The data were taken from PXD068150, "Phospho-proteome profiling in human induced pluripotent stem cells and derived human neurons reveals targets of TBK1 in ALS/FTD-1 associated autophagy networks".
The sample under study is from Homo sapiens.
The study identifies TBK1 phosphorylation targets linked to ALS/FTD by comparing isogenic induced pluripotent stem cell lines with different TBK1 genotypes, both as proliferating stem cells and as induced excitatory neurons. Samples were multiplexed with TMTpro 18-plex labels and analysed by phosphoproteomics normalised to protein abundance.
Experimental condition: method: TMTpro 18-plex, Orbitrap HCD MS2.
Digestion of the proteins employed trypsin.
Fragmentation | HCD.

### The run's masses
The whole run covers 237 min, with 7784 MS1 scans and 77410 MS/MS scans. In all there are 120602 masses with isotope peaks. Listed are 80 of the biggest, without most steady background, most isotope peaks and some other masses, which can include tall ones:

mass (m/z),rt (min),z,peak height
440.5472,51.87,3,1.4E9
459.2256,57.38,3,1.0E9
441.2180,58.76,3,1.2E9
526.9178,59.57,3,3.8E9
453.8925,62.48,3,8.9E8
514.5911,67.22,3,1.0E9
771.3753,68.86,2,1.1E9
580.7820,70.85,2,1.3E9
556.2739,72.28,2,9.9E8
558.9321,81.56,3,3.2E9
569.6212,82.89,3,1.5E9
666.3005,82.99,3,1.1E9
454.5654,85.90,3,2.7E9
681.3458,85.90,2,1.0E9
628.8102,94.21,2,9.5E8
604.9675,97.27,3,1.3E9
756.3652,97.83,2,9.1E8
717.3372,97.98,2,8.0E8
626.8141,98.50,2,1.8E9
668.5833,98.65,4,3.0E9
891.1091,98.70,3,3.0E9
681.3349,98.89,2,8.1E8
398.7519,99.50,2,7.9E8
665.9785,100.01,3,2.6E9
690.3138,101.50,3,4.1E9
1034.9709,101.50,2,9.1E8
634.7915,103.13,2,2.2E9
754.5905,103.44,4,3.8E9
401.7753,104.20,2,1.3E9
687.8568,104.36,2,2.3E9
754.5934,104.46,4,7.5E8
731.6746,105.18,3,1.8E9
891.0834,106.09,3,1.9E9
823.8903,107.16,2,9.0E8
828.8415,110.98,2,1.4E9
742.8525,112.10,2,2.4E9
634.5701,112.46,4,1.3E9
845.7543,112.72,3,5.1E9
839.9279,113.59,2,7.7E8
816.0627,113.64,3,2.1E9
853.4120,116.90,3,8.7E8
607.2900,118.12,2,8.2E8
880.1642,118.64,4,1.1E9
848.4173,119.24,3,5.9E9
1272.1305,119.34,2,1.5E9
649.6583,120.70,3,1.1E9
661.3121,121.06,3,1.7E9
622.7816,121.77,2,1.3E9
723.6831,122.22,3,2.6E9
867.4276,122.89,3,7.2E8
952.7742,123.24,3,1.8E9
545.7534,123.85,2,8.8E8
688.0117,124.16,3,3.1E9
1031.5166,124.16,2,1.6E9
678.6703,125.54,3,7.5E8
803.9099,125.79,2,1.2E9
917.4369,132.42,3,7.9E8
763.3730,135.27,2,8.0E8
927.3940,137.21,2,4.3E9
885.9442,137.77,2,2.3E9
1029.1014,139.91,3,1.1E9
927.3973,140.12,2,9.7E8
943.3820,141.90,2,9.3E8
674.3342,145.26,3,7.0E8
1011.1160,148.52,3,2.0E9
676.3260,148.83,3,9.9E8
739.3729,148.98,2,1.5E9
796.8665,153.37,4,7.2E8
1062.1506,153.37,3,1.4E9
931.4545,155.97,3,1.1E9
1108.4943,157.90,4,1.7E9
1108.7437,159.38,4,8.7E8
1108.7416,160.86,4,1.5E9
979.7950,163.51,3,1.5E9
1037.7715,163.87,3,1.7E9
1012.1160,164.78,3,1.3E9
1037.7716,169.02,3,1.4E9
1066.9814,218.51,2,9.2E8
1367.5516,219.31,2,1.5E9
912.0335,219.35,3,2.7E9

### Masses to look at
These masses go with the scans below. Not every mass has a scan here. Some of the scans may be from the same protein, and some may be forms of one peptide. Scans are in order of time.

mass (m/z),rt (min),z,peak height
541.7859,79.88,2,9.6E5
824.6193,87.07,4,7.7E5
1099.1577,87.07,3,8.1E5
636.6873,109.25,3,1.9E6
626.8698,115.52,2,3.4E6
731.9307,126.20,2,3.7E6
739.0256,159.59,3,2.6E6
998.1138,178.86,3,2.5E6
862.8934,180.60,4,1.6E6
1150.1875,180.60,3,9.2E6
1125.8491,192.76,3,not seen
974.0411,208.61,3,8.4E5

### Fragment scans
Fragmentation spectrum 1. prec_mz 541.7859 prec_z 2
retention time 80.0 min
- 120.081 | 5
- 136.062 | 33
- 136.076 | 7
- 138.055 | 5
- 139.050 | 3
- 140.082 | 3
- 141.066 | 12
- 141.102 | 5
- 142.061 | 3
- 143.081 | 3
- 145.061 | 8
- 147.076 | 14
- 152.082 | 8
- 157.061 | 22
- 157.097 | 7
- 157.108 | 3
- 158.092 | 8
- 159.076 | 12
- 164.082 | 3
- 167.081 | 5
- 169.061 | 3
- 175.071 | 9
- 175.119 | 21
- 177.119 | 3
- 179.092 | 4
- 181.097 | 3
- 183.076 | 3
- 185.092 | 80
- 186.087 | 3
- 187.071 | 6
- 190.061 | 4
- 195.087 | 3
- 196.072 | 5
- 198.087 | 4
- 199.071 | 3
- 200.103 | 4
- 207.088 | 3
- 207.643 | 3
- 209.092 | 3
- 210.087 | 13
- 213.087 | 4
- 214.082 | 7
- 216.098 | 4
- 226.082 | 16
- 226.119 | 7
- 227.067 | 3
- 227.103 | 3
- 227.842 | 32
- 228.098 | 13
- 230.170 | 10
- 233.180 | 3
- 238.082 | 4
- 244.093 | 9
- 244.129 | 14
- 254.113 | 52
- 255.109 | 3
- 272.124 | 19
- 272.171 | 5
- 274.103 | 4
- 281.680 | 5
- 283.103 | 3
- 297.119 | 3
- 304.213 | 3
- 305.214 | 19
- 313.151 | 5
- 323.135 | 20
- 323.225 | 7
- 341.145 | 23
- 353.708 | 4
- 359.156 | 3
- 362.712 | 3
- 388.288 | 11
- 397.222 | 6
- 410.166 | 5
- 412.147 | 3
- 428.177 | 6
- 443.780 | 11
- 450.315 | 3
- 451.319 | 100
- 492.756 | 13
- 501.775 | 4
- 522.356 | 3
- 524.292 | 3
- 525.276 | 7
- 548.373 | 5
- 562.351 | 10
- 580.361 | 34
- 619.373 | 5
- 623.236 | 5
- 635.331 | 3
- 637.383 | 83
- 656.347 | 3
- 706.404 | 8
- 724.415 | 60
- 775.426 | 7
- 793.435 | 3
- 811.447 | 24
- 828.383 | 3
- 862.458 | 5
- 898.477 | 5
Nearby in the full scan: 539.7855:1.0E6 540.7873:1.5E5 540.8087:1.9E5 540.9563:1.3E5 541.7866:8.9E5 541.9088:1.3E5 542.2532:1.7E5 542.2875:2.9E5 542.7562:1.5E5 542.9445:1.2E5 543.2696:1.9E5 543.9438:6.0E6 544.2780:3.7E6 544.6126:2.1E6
Assigned peaks:
* 451.319 = y1+ +K[TMTpro]
* 580.361 = y2+ +E
* 637.383 = y3+ +G
* 724.415 = y4+ +S
* 362.712 = y4++
* 811.447 = y5+ +S
* 898.477 = y6+ +S
* 185.092 = b2+ +[Acetyl]-AA
* 272.124 = b3+ +S
* 359.156 = b4+ +S
* 562.351 = y2-H2O+
* 619.373 = y3-H2O+
* 706.404 = y4-H2O+
* 353.708 = y4-H2O++
* 793.435 = y5-H2O+
* 397.222 = y5-H2O++
* 167.081 = b2-H2O+
* 254.113 = b3-H2O+
* 341.145 = b4-H2O+
* 428.177 = b5-H2O+
* 157.097 = a2+
* 244.129 = a3+
* 141.066 = int AS-H2O
* 145.061 = int SG
* 147.076 = int SS-CO
* 157.061 = int SS-H2O
* 159.076 = int AS
* 169.061 = int GE-H2O
* 175.071 = int SS
* 187.071 = int GE
* 274.103 = int SGE
* 305.214 = cleaved tag
Possible peptides:
  [Acetyl]-AASSSGEK[TMTpro]: secure, 99%
From: Mediator of RNA polymerase II transcription subunit 4 (MED4, Q9NPJ6)

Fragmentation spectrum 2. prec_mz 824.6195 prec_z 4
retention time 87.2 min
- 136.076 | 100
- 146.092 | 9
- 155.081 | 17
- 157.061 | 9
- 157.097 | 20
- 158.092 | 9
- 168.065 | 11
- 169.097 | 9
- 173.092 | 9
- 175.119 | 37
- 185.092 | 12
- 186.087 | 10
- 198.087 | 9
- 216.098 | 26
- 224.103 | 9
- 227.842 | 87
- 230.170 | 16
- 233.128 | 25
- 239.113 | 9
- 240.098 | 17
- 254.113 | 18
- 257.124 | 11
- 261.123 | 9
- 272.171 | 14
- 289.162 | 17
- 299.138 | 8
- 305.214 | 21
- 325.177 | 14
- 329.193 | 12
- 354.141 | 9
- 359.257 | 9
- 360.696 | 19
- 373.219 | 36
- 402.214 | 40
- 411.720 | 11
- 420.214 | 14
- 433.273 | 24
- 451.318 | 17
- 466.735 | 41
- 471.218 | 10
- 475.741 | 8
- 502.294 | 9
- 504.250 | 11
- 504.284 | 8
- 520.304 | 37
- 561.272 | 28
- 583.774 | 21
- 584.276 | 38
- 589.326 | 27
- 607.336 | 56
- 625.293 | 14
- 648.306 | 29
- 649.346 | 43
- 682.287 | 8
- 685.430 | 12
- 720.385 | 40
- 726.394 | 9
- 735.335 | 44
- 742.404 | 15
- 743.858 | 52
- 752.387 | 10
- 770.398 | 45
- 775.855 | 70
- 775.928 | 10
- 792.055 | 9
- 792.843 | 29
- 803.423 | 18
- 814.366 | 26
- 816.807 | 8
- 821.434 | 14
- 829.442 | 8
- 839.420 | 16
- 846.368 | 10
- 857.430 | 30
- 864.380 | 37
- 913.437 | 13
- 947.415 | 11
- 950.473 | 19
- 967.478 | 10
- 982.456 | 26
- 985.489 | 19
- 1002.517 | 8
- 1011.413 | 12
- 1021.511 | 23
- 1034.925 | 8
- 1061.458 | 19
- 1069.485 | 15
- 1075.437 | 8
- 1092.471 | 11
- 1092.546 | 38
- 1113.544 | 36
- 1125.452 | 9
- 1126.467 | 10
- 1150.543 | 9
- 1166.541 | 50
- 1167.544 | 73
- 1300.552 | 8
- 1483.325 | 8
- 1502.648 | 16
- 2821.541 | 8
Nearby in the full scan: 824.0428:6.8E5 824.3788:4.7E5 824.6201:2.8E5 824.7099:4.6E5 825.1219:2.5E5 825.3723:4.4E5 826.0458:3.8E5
Assigned peaks:
* 175.119 = y1+ +R
* 289.162 = y3+ +GG
* 504.250 = y5+ +SQ
* 561.272 = y6+ +G
* 648.306 = y7+ +S
* 735.335 = y8+ +S
* 864.380 = y9+ +E
* 1011.413 = y10+ +M[Oxidation]
* 1125.452 = y11+ +N
* 433.273 = b1+ +[TMTpro]-Q
* 520.304 = b2+ +S
* 607.336 = b3+ +S
* 770.398 = b4+ +Y
* 857.430 = b5+ +S
* 985.489 = b6+ +Q
* 1113.544 = b7+ +Q
* 158.092 = y1-NH3+
* 846.368 = y9-H2O+
* 947.415 = y10-CH4SO+
* 1061.458 = y11-CH4SO+
* 682.287 = y13-H2O++
* 1502.648 = y15-CH4SO+
* 1034.925 = y19-NH3++
* 502.294 = b2-H2O+
* 589.326 = b3-H2O+
* 752.387 = b4-H2O+
* 839.420 = b5-H2O+
* 967.478 = b6-H2O+
* 742.404 = a4+
* 136.076 = Y immonium
* 305.214 = cleaved tag
Possible peptides:
  [TMTpro]-QSSYSQQPYNNQGQQQNM[Oxidation]ESSGSQGGR: secure, 99%
From: TATA-binding protein-associated factor 2N (TAF15, Q92804)

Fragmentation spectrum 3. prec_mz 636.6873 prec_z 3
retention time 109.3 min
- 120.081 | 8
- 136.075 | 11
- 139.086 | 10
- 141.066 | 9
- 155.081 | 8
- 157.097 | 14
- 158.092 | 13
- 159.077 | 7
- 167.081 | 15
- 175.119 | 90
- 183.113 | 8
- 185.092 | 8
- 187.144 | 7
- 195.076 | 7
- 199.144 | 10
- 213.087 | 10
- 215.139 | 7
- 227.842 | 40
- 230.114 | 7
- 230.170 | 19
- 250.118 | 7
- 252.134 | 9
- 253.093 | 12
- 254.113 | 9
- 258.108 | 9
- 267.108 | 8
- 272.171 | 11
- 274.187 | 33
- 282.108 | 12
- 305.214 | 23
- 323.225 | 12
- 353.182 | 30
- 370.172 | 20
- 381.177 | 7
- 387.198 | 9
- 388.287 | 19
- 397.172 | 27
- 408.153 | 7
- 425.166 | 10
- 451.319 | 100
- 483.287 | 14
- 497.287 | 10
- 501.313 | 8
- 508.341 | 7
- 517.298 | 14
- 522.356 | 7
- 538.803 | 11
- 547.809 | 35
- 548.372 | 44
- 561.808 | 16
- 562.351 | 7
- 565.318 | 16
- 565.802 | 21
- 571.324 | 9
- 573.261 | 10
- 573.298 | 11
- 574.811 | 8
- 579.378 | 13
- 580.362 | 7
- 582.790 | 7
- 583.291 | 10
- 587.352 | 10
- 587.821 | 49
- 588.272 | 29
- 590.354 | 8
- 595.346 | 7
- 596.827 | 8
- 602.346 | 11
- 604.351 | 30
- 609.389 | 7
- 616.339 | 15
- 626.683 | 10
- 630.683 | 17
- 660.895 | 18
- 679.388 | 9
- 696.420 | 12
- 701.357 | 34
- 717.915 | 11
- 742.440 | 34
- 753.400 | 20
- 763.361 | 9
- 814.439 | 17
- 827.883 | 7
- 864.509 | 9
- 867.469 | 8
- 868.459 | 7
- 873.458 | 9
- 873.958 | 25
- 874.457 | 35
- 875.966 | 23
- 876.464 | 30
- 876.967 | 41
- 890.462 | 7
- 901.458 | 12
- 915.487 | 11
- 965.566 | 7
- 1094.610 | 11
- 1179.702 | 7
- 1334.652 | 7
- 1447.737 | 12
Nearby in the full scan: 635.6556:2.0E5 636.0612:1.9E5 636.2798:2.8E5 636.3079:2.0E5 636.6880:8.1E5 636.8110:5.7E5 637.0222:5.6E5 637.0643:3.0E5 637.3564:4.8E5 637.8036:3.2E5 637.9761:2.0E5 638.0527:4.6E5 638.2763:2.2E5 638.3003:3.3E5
Assigned peaks:
* 175.119 = y1+ +R
* 387.198 = y3+ +PD
* 588.272 = y5+ +NS
* 701.357 = y6+ +L
* 814.439 = y7+ +L
* 915.487 = y8+ +T
* 1334.652 = y13+
* 1447.737 = y14+ +L
* 497.287 = b7++
* 1094.610 = b8+ +T
* 547.809 = b8++
* 604.351 = b9++ +L
* 660.895 = b10++ +L
* 717.915 = b11++ +N
* 867.469 = b14++ +SPD
* 158.092 = y1-NH3+
* 370.172 = y3-NH3+
* 538.803 = b8-H2O++
* 595.346 = b9-H2O++
* 630.683 = parent-H2O+++
* 305.214 = cleaved tag
Possible peptides:
  [TMTpro]-RLSSSSATLLNSPDR: secure, 99%
From: Ensconsin (MAP7, Q14244)

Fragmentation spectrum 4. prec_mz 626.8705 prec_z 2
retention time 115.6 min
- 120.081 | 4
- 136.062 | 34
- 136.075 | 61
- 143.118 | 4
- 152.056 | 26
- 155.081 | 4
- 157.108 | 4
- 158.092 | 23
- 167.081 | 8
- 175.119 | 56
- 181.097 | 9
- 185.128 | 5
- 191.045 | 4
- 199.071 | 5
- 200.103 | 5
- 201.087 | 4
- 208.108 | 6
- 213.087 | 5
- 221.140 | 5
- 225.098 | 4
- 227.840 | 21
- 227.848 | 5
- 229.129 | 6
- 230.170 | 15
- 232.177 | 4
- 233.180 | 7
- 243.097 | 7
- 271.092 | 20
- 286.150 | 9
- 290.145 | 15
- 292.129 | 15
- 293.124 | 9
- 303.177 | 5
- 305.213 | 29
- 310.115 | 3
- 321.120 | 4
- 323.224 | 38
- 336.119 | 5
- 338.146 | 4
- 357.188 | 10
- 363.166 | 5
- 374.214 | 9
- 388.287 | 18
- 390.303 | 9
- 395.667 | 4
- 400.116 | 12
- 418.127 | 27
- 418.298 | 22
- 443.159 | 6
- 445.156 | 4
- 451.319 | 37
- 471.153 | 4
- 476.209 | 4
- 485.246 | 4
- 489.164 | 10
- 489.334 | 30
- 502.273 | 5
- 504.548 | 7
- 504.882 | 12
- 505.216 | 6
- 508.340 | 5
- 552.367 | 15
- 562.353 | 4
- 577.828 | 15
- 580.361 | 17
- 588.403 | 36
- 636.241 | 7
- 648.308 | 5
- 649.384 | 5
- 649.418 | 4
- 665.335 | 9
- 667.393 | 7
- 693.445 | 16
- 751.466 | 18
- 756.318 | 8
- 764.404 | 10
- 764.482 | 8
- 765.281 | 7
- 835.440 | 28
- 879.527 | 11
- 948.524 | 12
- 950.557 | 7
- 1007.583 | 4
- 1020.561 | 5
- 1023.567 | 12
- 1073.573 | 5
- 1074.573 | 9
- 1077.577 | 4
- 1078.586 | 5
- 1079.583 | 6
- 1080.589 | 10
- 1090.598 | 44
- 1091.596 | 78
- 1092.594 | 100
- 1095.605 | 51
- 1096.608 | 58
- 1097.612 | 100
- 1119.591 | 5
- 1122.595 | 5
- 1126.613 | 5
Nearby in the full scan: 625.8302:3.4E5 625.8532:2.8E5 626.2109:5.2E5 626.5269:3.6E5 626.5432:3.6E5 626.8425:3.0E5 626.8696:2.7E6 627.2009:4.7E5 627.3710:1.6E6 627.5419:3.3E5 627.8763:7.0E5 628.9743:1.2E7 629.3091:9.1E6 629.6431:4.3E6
Assigned peaks:
* 175.119 = y1+ +R
* 303.177 = y3+ +GA
* 374.214 = y4+ +A
* 502.273 = y5+ +Q
* 665.335 = y6+ +Y
* 764.404 = y7+ +V
* 835.440 = y8+ +A
* 418.298 = b1+ +[TMTpro]-L
* 489.334 = b2+ +A
* 588.403 = b3+ +V
* 751.466 = b4+ +Y
* 879.527 = b5+ +Q
* 950.557 = b6+ +A
* 1007.583 = b7+ +G
* 157.108 = y1-H2O+
* 158.092 = y1-NH3+
* 229.129 = y2-NH3+
* 286.150 = y3-NH3+
* 357.188 = y4-NH3+
* 485.246 = y5-NH3+
* 648.308 = y6-NH3+
* 390.303 = a1+
* 200.103 = int AGA
* 363.166 = int YQA
* 136.075 = Y immonium
* 305.213 = cleaved tag
Possible peptides:
  [TMTpro]-LAVYQAGAR: secure, 99%
From: Apolipoprotein E (APOE, P02649)

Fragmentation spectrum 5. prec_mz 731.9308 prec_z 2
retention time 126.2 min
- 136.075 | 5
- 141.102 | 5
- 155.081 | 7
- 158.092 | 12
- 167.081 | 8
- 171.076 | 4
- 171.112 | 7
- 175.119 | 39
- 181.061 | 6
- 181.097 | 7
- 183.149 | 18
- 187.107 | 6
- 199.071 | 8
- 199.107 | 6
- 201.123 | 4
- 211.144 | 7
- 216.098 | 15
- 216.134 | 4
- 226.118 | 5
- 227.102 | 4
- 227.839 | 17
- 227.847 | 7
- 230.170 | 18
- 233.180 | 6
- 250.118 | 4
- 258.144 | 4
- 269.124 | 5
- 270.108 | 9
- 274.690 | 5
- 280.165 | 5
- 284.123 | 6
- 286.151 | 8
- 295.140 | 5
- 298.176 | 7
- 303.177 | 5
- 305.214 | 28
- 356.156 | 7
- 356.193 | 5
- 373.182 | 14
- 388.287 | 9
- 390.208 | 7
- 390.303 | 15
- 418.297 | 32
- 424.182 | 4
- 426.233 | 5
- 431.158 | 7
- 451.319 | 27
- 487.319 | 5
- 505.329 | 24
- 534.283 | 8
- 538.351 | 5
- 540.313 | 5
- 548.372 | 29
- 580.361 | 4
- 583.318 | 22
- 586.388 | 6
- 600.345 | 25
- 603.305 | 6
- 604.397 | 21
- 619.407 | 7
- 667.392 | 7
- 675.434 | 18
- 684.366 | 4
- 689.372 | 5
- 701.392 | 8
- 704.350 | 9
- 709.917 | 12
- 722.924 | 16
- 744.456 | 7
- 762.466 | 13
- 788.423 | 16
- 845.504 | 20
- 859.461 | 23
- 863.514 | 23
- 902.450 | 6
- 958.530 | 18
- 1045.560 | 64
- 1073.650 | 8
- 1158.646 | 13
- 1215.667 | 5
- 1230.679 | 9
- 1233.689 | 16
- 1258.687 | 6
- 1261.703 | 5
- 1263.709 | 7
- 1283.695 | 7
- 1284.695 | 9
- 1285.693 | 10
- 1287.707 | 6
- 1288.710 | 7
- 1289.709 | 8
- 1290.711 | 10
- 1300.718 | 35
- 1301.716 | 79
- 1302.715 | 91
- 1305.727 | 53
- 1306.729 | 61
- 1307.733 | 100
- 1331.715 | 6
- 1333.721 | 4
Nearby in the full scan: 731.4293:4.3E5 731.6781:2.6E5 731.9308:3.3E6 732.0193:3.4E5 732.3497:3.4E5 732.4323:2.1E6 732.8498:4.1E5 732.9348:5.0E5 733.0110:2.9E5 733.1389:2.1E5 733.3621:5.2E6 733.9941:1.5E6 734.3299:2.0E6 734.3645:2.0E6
Assigned peaks:
* 175.119 = y1+ +R
* 303.177 = y2+ +Q
* 390.208 = y3+ +S
* 600.345 = y5+ +PI
* 701.392 = y6+ +T
* 788.423 = y7+ +S
* 859.461 = y8+ +A
* 958.530 = y9+ +V
* 1045.560 = y10+ +S
* 418.297 = b1+ +[TMTpro]-L
* 505.329 = b2+ +S
* 604.397 = b3+ +V
* 675.434 = b4+ +A
* 762.466 = b5+ +S
* 863.514 = b6+ +T
* 1073.650 = b8+ +PI
* 158.092 = y1-NH3+
* 286.151 = y2-NH3+
* 373.182 = y3-NH3+
* 583.318 = y5-NH3+
* 684.366 = y6-NH3+
* 487.319 = b2-H2O+
* 586.388 = b3-H2O+
* 744.456 = b5-H2O+
* 845.504 = b6-H2O+
* 390.303 = a1+
* 722.924 = parent-H2O++
* 258.144 = int SVA
* 280.165 = int PIS-H2O
* 298.176 = int PIS
* 426.233 = int PISQ
* 305.214 = cleaved tag
Possible peptides:
  [TMTpro]-LSVASTPISQR: secure, 99%
From: Nucleolar and spindle-associated protein 1 (NUSAP1, Q9BXS6)

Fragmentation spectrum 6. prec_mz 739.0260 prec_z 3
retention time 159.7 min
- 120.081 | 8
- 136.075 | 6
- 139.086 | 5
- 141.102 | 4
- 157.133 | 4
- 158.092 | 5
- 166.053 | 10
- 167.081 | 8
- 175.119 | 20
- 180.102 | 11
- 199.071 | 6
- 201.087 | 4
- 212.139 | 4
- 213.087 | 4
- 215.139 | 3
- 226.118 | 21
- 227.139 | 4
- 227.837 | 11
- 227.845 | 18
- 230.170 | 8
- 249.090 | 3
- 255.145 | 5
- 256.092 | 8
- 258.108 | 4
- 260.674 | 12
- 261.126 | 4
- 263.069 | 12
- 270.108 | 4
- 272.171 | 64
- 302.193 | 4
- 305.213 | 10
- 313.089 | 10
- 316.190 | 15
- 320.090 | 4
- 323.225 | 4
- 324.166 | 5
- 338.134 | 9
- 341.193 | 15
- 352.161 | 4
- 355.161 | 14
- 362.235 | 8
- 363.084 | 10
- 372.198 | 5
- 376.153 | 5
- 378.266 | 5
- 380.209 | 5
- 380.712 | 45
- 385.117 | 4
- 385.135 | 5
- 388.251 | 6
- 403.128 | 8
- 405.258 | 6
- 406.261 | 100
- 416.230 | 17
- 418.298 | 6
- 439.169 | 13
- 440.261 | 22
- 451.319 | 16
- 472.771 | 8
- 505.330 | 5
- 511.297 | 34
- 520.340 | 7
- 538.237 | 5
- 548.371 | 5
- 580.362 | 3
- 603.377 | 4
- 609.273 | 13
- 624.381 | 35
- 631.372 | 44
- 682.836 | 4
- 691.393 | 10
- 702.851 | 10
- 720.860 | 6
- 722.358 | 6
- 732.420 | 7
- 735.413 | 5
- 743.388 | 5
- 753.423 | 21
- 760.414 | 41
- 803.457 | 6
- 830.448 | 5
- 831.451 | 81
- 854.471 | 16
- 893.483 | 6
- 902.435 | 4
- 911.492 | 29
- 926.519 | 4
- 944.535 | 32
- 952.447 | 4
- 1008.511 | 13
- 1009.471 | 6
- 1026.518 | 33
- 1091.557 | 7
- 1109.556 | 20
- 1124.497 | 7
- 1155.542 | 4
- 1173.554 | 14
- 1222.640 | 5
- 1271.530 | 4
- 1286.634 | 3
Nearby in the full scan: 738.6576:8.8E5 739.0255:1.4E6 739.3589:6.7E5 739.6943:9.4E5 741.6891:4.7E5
Assigned peaks:
* 175.119 = y1+ +R
* 272.171 = y2+ +P
* 439.169 = y3+ +S[Phospho]
* 538.237 = y4+ +V
* 609.273 = y5+ +A
* 722.358 = y6+ +I
* 952.447 = y8+ +TE
* 1009.471 = y9+ +G
* 1124.497 = y10+ +D
* 1271.530 = y11+ +M[Oxidation]
* 406.261 = b1+ +[TMTpro]-T
* 631.372 = b3+ +PQ
* 760.414 = b4+ +E
* 831.451 = b5+ +A
* 944.535 = b6+ +I
* 158.092 = y1-NH3+
* 255.145 = y2-NH3+
* 341.193 = y3-H3PO4+
* 440.261 = y4-H3PO4+
* 511.297 = y5-H3PO4+
* 624.381 = y6-H3PO4+
* 753.423 = y7-H3PO4+
* 854.471 = y8-H3PO4+
* 911.492 = y9-H3PO4+
* 1026.518 = y10-H3PO4+
* 1173.554 = y11-H3PO4+
* 1286.634 = y12-H3PO4+
* 743.388 = b4-NH3+
* 926.519 = b6-H2O+
* 378.266 = a1+
* 603.377 = a3+
* 732.420 = a4+
* 803.457 = a5+
* 201.087 = int EA
* 226.118 = int PQ
* 258.108 = int QE
* 261.126 = int IM[Oxidation]
* 263.069 = int M[Oxidation]D
* 320.090 = int M[Oxidation]DG
* 355.161 = int PQE
* 376.153 = int IM[Oxidation]D
* 305.213 = cleaved tag
Possible peptides:
  [TMTpro]-TPQEAIM[Oxidation]DGTEIAVS[Phospho]PR: secure, 99%
From: E3 ubiquitin-protein ligase RING1 (RING1, Q06587)

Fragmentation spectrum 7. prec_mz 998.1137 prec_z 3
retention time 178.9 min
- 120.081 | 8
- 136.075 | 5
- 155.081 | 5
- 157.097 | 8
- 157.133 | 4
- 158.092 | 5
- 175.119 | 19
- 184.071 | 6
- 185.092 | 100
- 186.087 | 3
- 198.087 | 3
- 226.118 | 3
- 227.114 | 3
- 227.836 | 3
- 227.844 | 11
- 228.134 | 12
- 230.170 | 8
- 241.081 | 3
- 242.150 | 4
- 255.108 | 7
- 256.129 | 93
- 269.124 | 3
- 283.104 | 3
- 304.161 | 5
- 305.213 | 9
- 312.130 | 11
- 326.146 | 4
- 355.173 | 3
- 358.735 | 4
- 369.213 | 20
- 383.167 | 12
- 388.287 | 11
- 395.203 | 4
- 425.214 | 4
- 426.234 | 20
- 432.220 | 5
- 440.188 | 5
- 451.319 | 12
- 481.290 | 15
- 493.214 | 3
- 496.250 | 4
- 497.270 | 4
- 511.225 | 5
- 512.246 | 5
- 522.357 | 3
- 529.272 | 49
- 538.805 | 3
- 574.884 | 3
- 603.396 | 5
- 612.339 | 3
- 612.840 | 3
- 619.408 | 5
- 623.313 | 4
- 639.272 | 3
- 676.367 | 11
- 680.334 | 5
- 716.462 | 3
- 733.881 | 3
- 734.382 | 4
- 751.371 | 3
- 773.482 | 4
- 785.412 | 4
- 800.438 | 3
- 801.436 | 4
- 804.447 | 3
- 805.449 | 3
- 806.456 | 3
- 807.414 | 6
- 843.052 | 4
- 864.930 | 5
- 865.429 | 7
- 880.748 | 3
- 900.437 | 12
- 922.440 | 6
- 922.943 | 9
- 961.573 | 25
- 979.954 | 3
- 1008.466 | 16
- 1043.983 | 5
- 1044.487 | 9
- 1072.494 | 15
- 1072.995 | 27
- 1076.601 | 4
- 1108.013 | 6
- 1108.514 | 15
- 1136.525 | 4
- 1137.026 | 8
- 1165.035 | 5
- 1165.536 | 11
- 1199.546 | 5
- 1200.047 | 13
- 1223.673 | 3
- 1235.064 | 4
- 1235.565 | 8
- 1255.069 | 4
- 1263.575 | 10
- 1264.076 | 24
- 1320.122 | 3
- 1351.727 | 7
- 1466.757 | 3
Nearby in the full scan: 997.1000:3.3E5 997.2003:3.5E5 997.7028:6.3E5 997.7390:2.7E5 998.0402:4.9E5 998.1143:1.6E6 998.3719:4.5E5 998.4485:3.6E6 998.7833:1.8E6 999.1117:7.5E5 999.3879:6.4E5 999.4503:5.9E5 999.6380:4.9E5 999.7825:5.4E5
Assigned peaks:
* 175.119 = y1+ +R
* 304.161 = y2+ +E
* 432.220 = y4+ +GA
* 529.272 = y5+ +P
* 961.573 = y6+ +K[TMTpro]
* 481.290 = y6++
* 1076.601 = y7+ +D
* 538.805 = y7++
* 1223.673 = y8+ +F
* 612.339 = y8++
* 1351.727 = y9+ +Q
* 676.367 = y9++
* 1466.757 = y10+ +D
* 733.881 = y10++
* 807.414 = y11++ +F
* 864.930 = y12++ +D
* 922.440 = y13++ +D
* 979.954 = y14++ +D
* 1008.466 = y15++ +G
* 1043.983 = y16++ +A
* 1072.494 = y17++ +G
* 1108.013 = y18++ +A
* 1136.525 = y19++ +G
* 1165.035 = y20++ +G
* 185.092 = b2+ +[Acetyl]-AA
* 256.129 = b3+ +A
* 369.213 = b4+ +L
* 426.234 = b5+ +G
* 497.270 = b6+ +A
* 158.092 = y1-NH3+
* 512.246 = y5-NH3+
* 1199.546 = y21-H3PO4++
* 1235.064 = y22-H3PO4++
* 1263.575 = y23-H3PO4++
* 1320.122 = y24-H3PO4++
* 623.313 = b8-H3PO4+
* 680.334 = b9-H3PO4+
* 751.371 = b10-H3PO4+
* 157.097 = a2+
* 228.134 = a3+
* 155.081 = int PG
* 186.087 = int GGA
* 226.118 = int PGA
* 242.150 = int ALG
* 120.081 = F immonium
* 305.213 = cleaved tag
* 612.840 = y8++ isotope
* 734.382 = y10++ isotope
* 865.429 = y12++ isotope
* 922.943 = y13++ isotope
* 1044.487 = y16++ isotope
* 1072.995 = y17++ isotope
* 1108.514 = y18++ isotope
* 1137.026 = y19++ isotope
* 1165.536 = y20++ isotope
* 1200.047 = y21-H3PO4++ isotope
* 1235.565 = y22-H3PO4++ isotope
* 1264.076 = y23-H3PO4++ isotope
Possible peptides:
  [Acetyl]-AAALGAS[Phospho]GGAGAGDDDFDQFDK[TMTpro]PGAER: secure, 99%
From: RNA-binding protein 33 (RBM33, Q96EV2)

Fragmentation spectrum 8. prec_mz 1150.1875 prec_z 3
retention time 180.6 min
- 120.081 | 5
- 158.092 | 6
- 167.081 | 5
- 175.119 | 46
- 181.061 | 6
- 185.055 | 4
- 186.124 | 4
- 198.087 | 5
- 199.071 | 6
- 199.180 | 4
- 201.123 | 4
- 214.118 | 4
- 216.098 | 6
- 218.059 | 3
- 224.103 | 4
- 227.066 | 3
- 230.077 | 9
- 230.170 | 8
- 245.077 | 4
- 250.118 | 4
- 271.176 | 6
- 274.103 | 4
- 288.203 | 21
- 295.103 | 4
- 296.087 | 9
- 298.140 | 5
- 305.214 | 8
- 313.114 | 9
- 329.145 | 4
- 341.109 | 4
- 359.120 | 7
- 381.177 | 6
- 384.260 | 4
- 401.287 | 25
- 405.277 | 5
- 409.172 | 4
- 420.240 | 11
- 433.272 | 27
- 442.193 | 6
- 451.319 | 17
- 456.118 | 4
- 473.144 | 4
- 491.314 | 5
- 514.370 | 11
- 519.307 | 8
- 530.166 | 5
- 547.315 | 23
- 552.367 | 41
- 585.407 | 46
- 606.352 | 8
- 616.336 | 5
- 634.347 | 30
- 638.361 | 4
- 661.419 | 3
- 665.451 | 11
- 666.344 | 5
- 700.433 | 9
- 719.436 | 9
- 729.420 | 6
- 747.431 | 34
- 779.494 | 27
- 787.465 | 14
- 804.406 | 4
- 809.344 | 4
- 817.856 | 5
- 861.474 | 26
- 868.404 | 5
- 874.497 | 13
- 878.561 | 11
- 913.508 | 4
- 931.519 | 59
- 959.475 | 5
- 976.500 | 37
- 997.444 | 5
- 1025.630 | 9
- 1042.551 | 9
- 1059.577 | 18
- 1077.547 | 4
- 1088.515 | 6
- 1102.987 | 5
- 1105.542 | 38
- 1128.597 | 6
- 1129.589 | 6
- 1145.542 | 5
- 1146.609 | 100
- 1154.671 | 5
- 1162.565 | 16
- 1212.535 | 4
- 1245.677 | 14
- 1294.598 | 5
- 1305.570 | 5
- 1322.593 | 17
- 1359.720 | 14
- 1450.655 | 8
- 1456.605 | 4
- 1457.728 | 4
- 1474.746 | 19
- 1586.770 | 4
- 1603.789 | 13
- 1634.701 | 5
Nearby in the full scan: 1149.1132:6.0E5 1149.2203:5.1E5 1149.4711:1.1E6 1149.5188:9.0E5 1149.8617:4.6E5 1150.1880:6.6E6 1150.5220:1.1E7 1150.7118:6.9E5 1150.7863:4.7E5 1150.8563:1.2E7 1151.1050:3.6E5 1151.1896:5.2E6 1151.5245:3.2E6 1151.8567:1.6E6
Assigned peaks:
* 175.119 = y1+ +R
* 288.203 = y2+ +L
* 401.287 = y3+ +L
* 514.370 = y4+ +L
* 585.407 = y5+ +A
* 700.433 = y6+ +D
* 787.465 = y7+ +S
* 874.497 = y8+ +S
* 931.519 = y9+ +G
* 1059.577 = y10+ +Q
* 1146.609 = y11+ +S
* 1245.677 = y12+ +V
* 1359.720 = y13+ +N
* 1474.746 = y14+ +D
* 1603.789 = y15+ +E
* 433.272 = b1+ +[TMTpro]-Q
* 547.315 = b2+ +N
* 634.347 = b3+ +S
* 747.431 = b4+ +L
* 861.474 = b5+ +N
* 976.500 = b6+ +D
* 1105.542 = b7+ +E
* 1162.565 = b8+ +G
* 1322.593 = b9+ +C[Carbamidomethyl]
* 1450.655 = b10+ +Q
* 158.092 = y1-NH3+
* 271.176 = y2-NH3+
* 384.260 = y3-NH3+
* 913.508 = y9-H2O+
* 1042.551 = y10-NH3+
* 1128.597 = y11-H2O+
* 1129.589 = y11-NH3+
* 1457.728 = y14-NH3+
* 1586.770 = y15-NH3+
* 616.336 = b3-H2O+
* 729.420 = b4-H2O+
* 959.475 = b6-NH3+
* 1088.515 = b7-NH3+
* 1145.542 = b8-NH3+
* 1305.570 = b9-NH3+
* 1634.701 = b12-H3PO4+
* 405.277 = a1+
* 606.352 = a3+
* 719.436 = a4+
* 1077.547 = a7+
* 1294.598 = a9+
* 186.124 = int NV-CO
* 198.087 = int SQ-H2O
* 201.123 = int SL
* 214.118 = int NV
* 216.098 = int SQ
* 218.059 = int GC[Carbamidomethyl]
* 227.066 = int DE-H2O
* 230.077 = int ND
* 245.077 = int DE
* 274.103 = int SDA
* 329.145 = int DNV
* 341.109 = int NDE-H2O
* 359.120 = int NDE
* 305.214 = cleaved tag
Possible peptides:
  [TMTpro]-QNSLNDEGC[Carbamidomethyl]QS[Phospho]DLEDNVSQGSSDALLLR: secure, 99%
From: BTB/POZ domain-containing protein KCTD8 (KCTD8, Q6ZWB6)

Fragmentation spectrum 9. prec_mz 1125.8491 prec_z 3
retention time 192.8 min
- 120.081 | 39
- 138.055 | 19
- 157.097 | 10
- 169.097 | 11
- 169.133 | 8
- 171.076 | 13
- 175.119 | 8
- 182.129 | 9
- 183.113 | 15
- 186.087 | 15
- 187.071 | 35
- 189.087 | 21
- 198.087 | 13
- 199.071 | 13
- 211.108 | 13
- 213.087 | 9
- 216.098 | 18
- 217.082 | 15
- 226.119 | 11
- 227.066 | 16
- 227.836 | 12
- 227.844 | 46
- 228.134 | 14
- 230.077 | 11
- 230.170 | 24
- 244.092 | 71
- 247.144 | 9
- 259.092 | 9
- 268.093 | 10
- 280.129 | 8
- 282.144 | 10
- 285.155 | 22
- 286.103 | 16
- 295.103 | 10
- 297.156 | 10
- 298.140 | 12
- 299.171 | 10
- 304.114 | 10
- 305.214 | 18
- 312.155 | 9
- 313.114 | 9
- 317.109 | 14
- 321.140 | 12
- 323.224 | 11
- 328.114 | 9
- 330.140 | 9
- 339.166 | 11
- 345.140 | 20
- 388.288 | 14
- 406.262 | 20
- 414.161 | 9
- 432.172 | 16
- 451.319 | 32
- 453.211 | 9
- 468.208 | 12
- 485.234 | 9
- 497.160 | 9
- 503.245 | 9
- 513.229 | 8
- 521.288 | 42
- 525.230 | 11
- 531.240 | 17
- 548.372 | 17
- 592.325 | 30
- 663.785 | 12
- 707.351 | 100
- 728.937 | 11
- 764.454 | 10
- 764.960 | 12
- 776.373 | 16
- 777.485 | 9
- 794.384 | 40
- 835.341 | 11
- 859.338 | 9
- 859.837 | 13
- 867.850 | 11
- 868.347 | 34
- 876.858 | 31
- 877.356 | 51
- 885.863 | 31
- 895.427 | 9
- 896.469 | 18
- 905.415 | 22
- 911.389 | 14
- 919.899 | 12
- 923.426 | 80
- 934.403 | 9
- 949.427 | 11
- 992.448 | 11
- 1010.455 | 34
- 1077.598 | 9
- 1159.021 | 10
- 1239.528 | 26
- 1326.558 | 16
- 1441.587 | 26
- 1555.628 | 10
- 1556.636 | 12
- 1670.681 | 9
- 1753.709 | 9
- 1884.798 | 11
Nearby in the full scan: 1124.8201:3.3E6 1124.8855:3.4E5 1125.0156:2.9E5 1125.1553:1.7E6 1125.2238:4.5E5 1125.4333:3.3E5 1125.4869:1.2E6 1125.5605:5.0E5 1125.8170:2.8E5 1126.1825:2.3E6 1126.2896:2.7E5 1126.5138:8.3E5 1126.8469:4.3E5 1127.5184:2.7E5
Assigned peaks:
* 406.262 = b1+ +[TMTpro]-T
* 521.288 = b2+ +D
* 592.325 = b3+ +A
* 707.351 = b4+ +D
* 794.384 = b5+ +S
* 923.426 = b6+ +E
* 1010.455 = b7+ +S
* 1239.528 = b9+ +DN
* 1326.558 = b10+ +S
* 1441.587 = b11+ +D
* 1555.628 = b12+ +N
* 157.097 = y2-H2O+
* 285.155 = y3-H2O+
* 776.373 = b5-H2O+
* 905.415 = b6-H2O+
* 992.448 = b7-H2O+
* 895.427 = a6+
* 228.134 = int GLG
* 244.092 = int GEG
* 286.103 = int SES-H2O
* 299.171 = int QGL
* 304.114 = int SES
* 317.109 = int SDN
* 330.140 = int NNT
* 345.140 = int TDQ
* 432.172 = int STDQ
* 120.081 = F immonium
* 305.214 = cleaved tag
* 1556.636 = b12+ isotope
Possible peptides:
  [TMTpro]-TDADSESDNSDNNTIFVQGLGEGVSTDQVG: probable, 90%
From: TATA-binding protein-associated factor 2N (TAF15, Q92804)

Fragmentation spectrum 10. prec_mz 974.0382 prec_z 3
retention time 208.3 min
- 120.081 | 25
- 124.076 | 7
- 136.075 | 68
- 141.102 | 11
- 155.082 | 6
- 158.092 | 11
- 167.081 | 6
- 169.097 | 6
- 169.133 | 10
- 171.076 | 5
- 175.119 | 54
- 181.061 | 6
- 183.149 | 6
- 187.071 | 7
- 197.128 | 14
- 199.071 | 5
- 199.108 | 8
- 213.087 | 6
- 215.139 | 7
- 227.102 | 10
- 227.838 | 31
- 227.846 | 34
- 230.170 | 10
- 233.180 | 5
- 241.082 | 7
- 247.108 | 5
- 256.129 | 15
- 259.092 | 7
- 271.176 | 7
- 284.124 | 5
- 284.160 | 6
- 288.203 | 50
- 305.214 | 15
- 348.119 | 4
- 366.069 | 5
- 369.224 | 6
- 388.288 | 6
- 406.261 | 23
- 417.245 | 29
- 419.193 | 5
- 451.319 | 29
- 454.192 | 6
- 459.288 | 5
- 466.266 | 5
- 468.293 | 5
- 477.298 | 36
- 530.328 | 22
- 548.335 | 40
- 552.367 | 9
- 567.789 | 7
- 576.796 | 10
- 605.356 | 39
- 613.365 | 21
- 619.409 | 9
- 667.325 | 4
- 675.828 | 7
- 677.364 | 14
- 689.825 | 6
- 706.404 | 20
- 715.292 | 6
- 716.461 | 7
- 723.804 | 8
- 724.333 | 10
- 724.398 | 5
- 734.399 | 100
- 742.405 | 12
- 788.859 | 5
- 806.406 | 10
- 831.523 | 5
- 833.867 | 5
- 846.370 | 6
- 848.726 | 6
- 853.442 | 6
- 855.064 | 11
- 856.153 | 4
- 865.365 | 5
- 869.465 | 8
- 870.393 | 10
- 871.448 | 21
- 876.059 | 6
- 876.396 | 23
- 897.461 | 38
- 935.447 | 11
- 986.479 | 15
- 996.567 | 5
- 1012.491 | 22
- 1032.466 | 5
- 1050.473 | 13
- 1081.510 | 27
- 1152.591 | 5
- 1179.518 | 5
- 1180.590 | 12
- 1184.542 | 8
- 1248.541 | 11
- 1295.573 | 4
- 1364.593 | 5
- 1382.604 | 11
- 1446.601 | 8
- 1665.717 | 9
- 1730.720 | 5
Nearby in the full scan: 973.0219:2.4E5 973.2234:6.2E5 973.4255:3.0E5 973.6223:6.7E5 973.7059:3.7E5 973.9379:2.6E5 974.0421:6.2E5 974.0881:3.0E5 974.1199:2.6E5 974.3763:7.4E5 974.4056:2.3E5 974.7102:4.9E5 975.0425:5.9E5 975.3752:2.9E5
Assigned peaks:
* 175.119 = y1+ +R
* 288.203 = y2+ +I
* 417.245 = y3+ +E
* 530.328 = y4+ +L
* 677.364 = y5+ +M[Oxidation]
* 806.406 = y6+ +E
* 935.447 = y7+ +E
* 1050.473 = y8+ +D
* 1179.518 = y9+ +E
* 406.261 = b1+ +[TMTpro]-T
* 477.298 = b2+ +A
* 548.335 = b3+ +A
* 605.356 = b4+ +G
* 734.399 = b5+ +E
* 897.461 = b6+ +Y
* 1012.491 = b7+ +D
* 158.092 = y1-NH3+
* 271.176 = y2-NH3+
* 613.365 = y5-CH4SO+
* 742.405 = y6-CH4SO+
* 871.448 = y7-CH4SO+
* 986.479 = y8-CH4SO+
* 1032.466 = y8-H2O+
* 1248.541 = y10-H3PO4+
* 459.288 = b2-H2O+
* 1081.510 = b8-H3PO4+
* 706.404 = a5+
* 869.465 = a6+
* 187.071 = int GE
* 241.082 = int EE-H2O
* 259.092 = int EE
* 136.075 = Y immonium
* 305.214 = cleaved tag
Possible peptides:
  [TMTpro]-TAAGEYDS[Phospho]VS[Phospho]ES[Phospho]EDEEM[Oxidation]LEIR: secure, 98%
From: GTP-binding protein 4 (GTPBP4, Q9BZE4)

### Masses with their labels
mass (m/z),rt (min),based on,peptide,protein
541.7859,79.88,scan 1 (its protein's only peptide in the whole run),[Acetyl]-AASSSGEK[TMTpro],MED4 (rests on one peptide)
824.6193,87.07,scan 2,[TMTpro]-QSSYSQQPYNNQGQQQNM[Oxidation]ESSGSQGGR,TAF15
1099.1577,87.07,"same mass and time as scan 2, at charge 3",[TMTpro]-QSSYSQQPYNNQGQQQNM[Oxidation]ESSGSQGGR,TAF15
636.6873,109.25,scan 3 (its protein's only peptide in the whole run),[TMTpro]-RLSSSSATLLNSPDR,MAP7 (rests on one peptide)
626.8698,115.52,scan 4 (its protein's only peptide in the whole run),[TMTpro]-LAVYQAGAR,APOE (rests on one peptide)
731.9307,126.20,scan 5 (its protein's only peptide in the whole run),[TMTpro]-LSVASTPISQR,NUSAP1 (rests on one peptide)
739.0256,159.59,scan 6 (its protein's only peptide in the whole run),[TMTpro]-TPQEAIM[Oxidation]DGTEIAVS[Phospho]PR,RING1 (rests on one peptide)
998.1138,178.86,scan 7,[Acetyl]-AAALGAS[Phospho]GGAGAGDDDFDQFDK[TMTpro]PGAER,RBM33
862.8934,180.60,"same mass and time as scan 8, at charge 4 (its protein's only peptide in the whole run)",[TMTpro]-QNSLNDEGC[Carbamidomethyl]QS[Phospho]DLEDNVSQGSSDALLLR,KCTD8 (rests on one peptide)
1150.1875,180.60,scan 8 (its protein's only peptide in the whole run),[TMTpro]-QNSLNDEGC[Carbamidomethyl]QS[Phospho]DLEDNVSQGSSDALLLR,KCTD8 (rests on one peptide)
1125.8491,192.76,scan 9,[TMTpro]-TDADSESDNSDNNTIFVQGLGEGVSTDQVG,TAF15
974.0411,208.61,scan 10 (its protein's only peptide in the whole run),[TMTpro]-TAAGEYDS[Phospho]VS[Phospho]ES[Phospho]EDEEM[Oxidation]LEIR,GTPBP4 (rests on one peptide)

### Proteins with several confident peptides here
- Scans 2 and 9: 2 peptides of TATA-binding protein-associated factor 2N (TAF15, Q92804). These scans cover residues 75-101 and 222-251 of its 592 residues.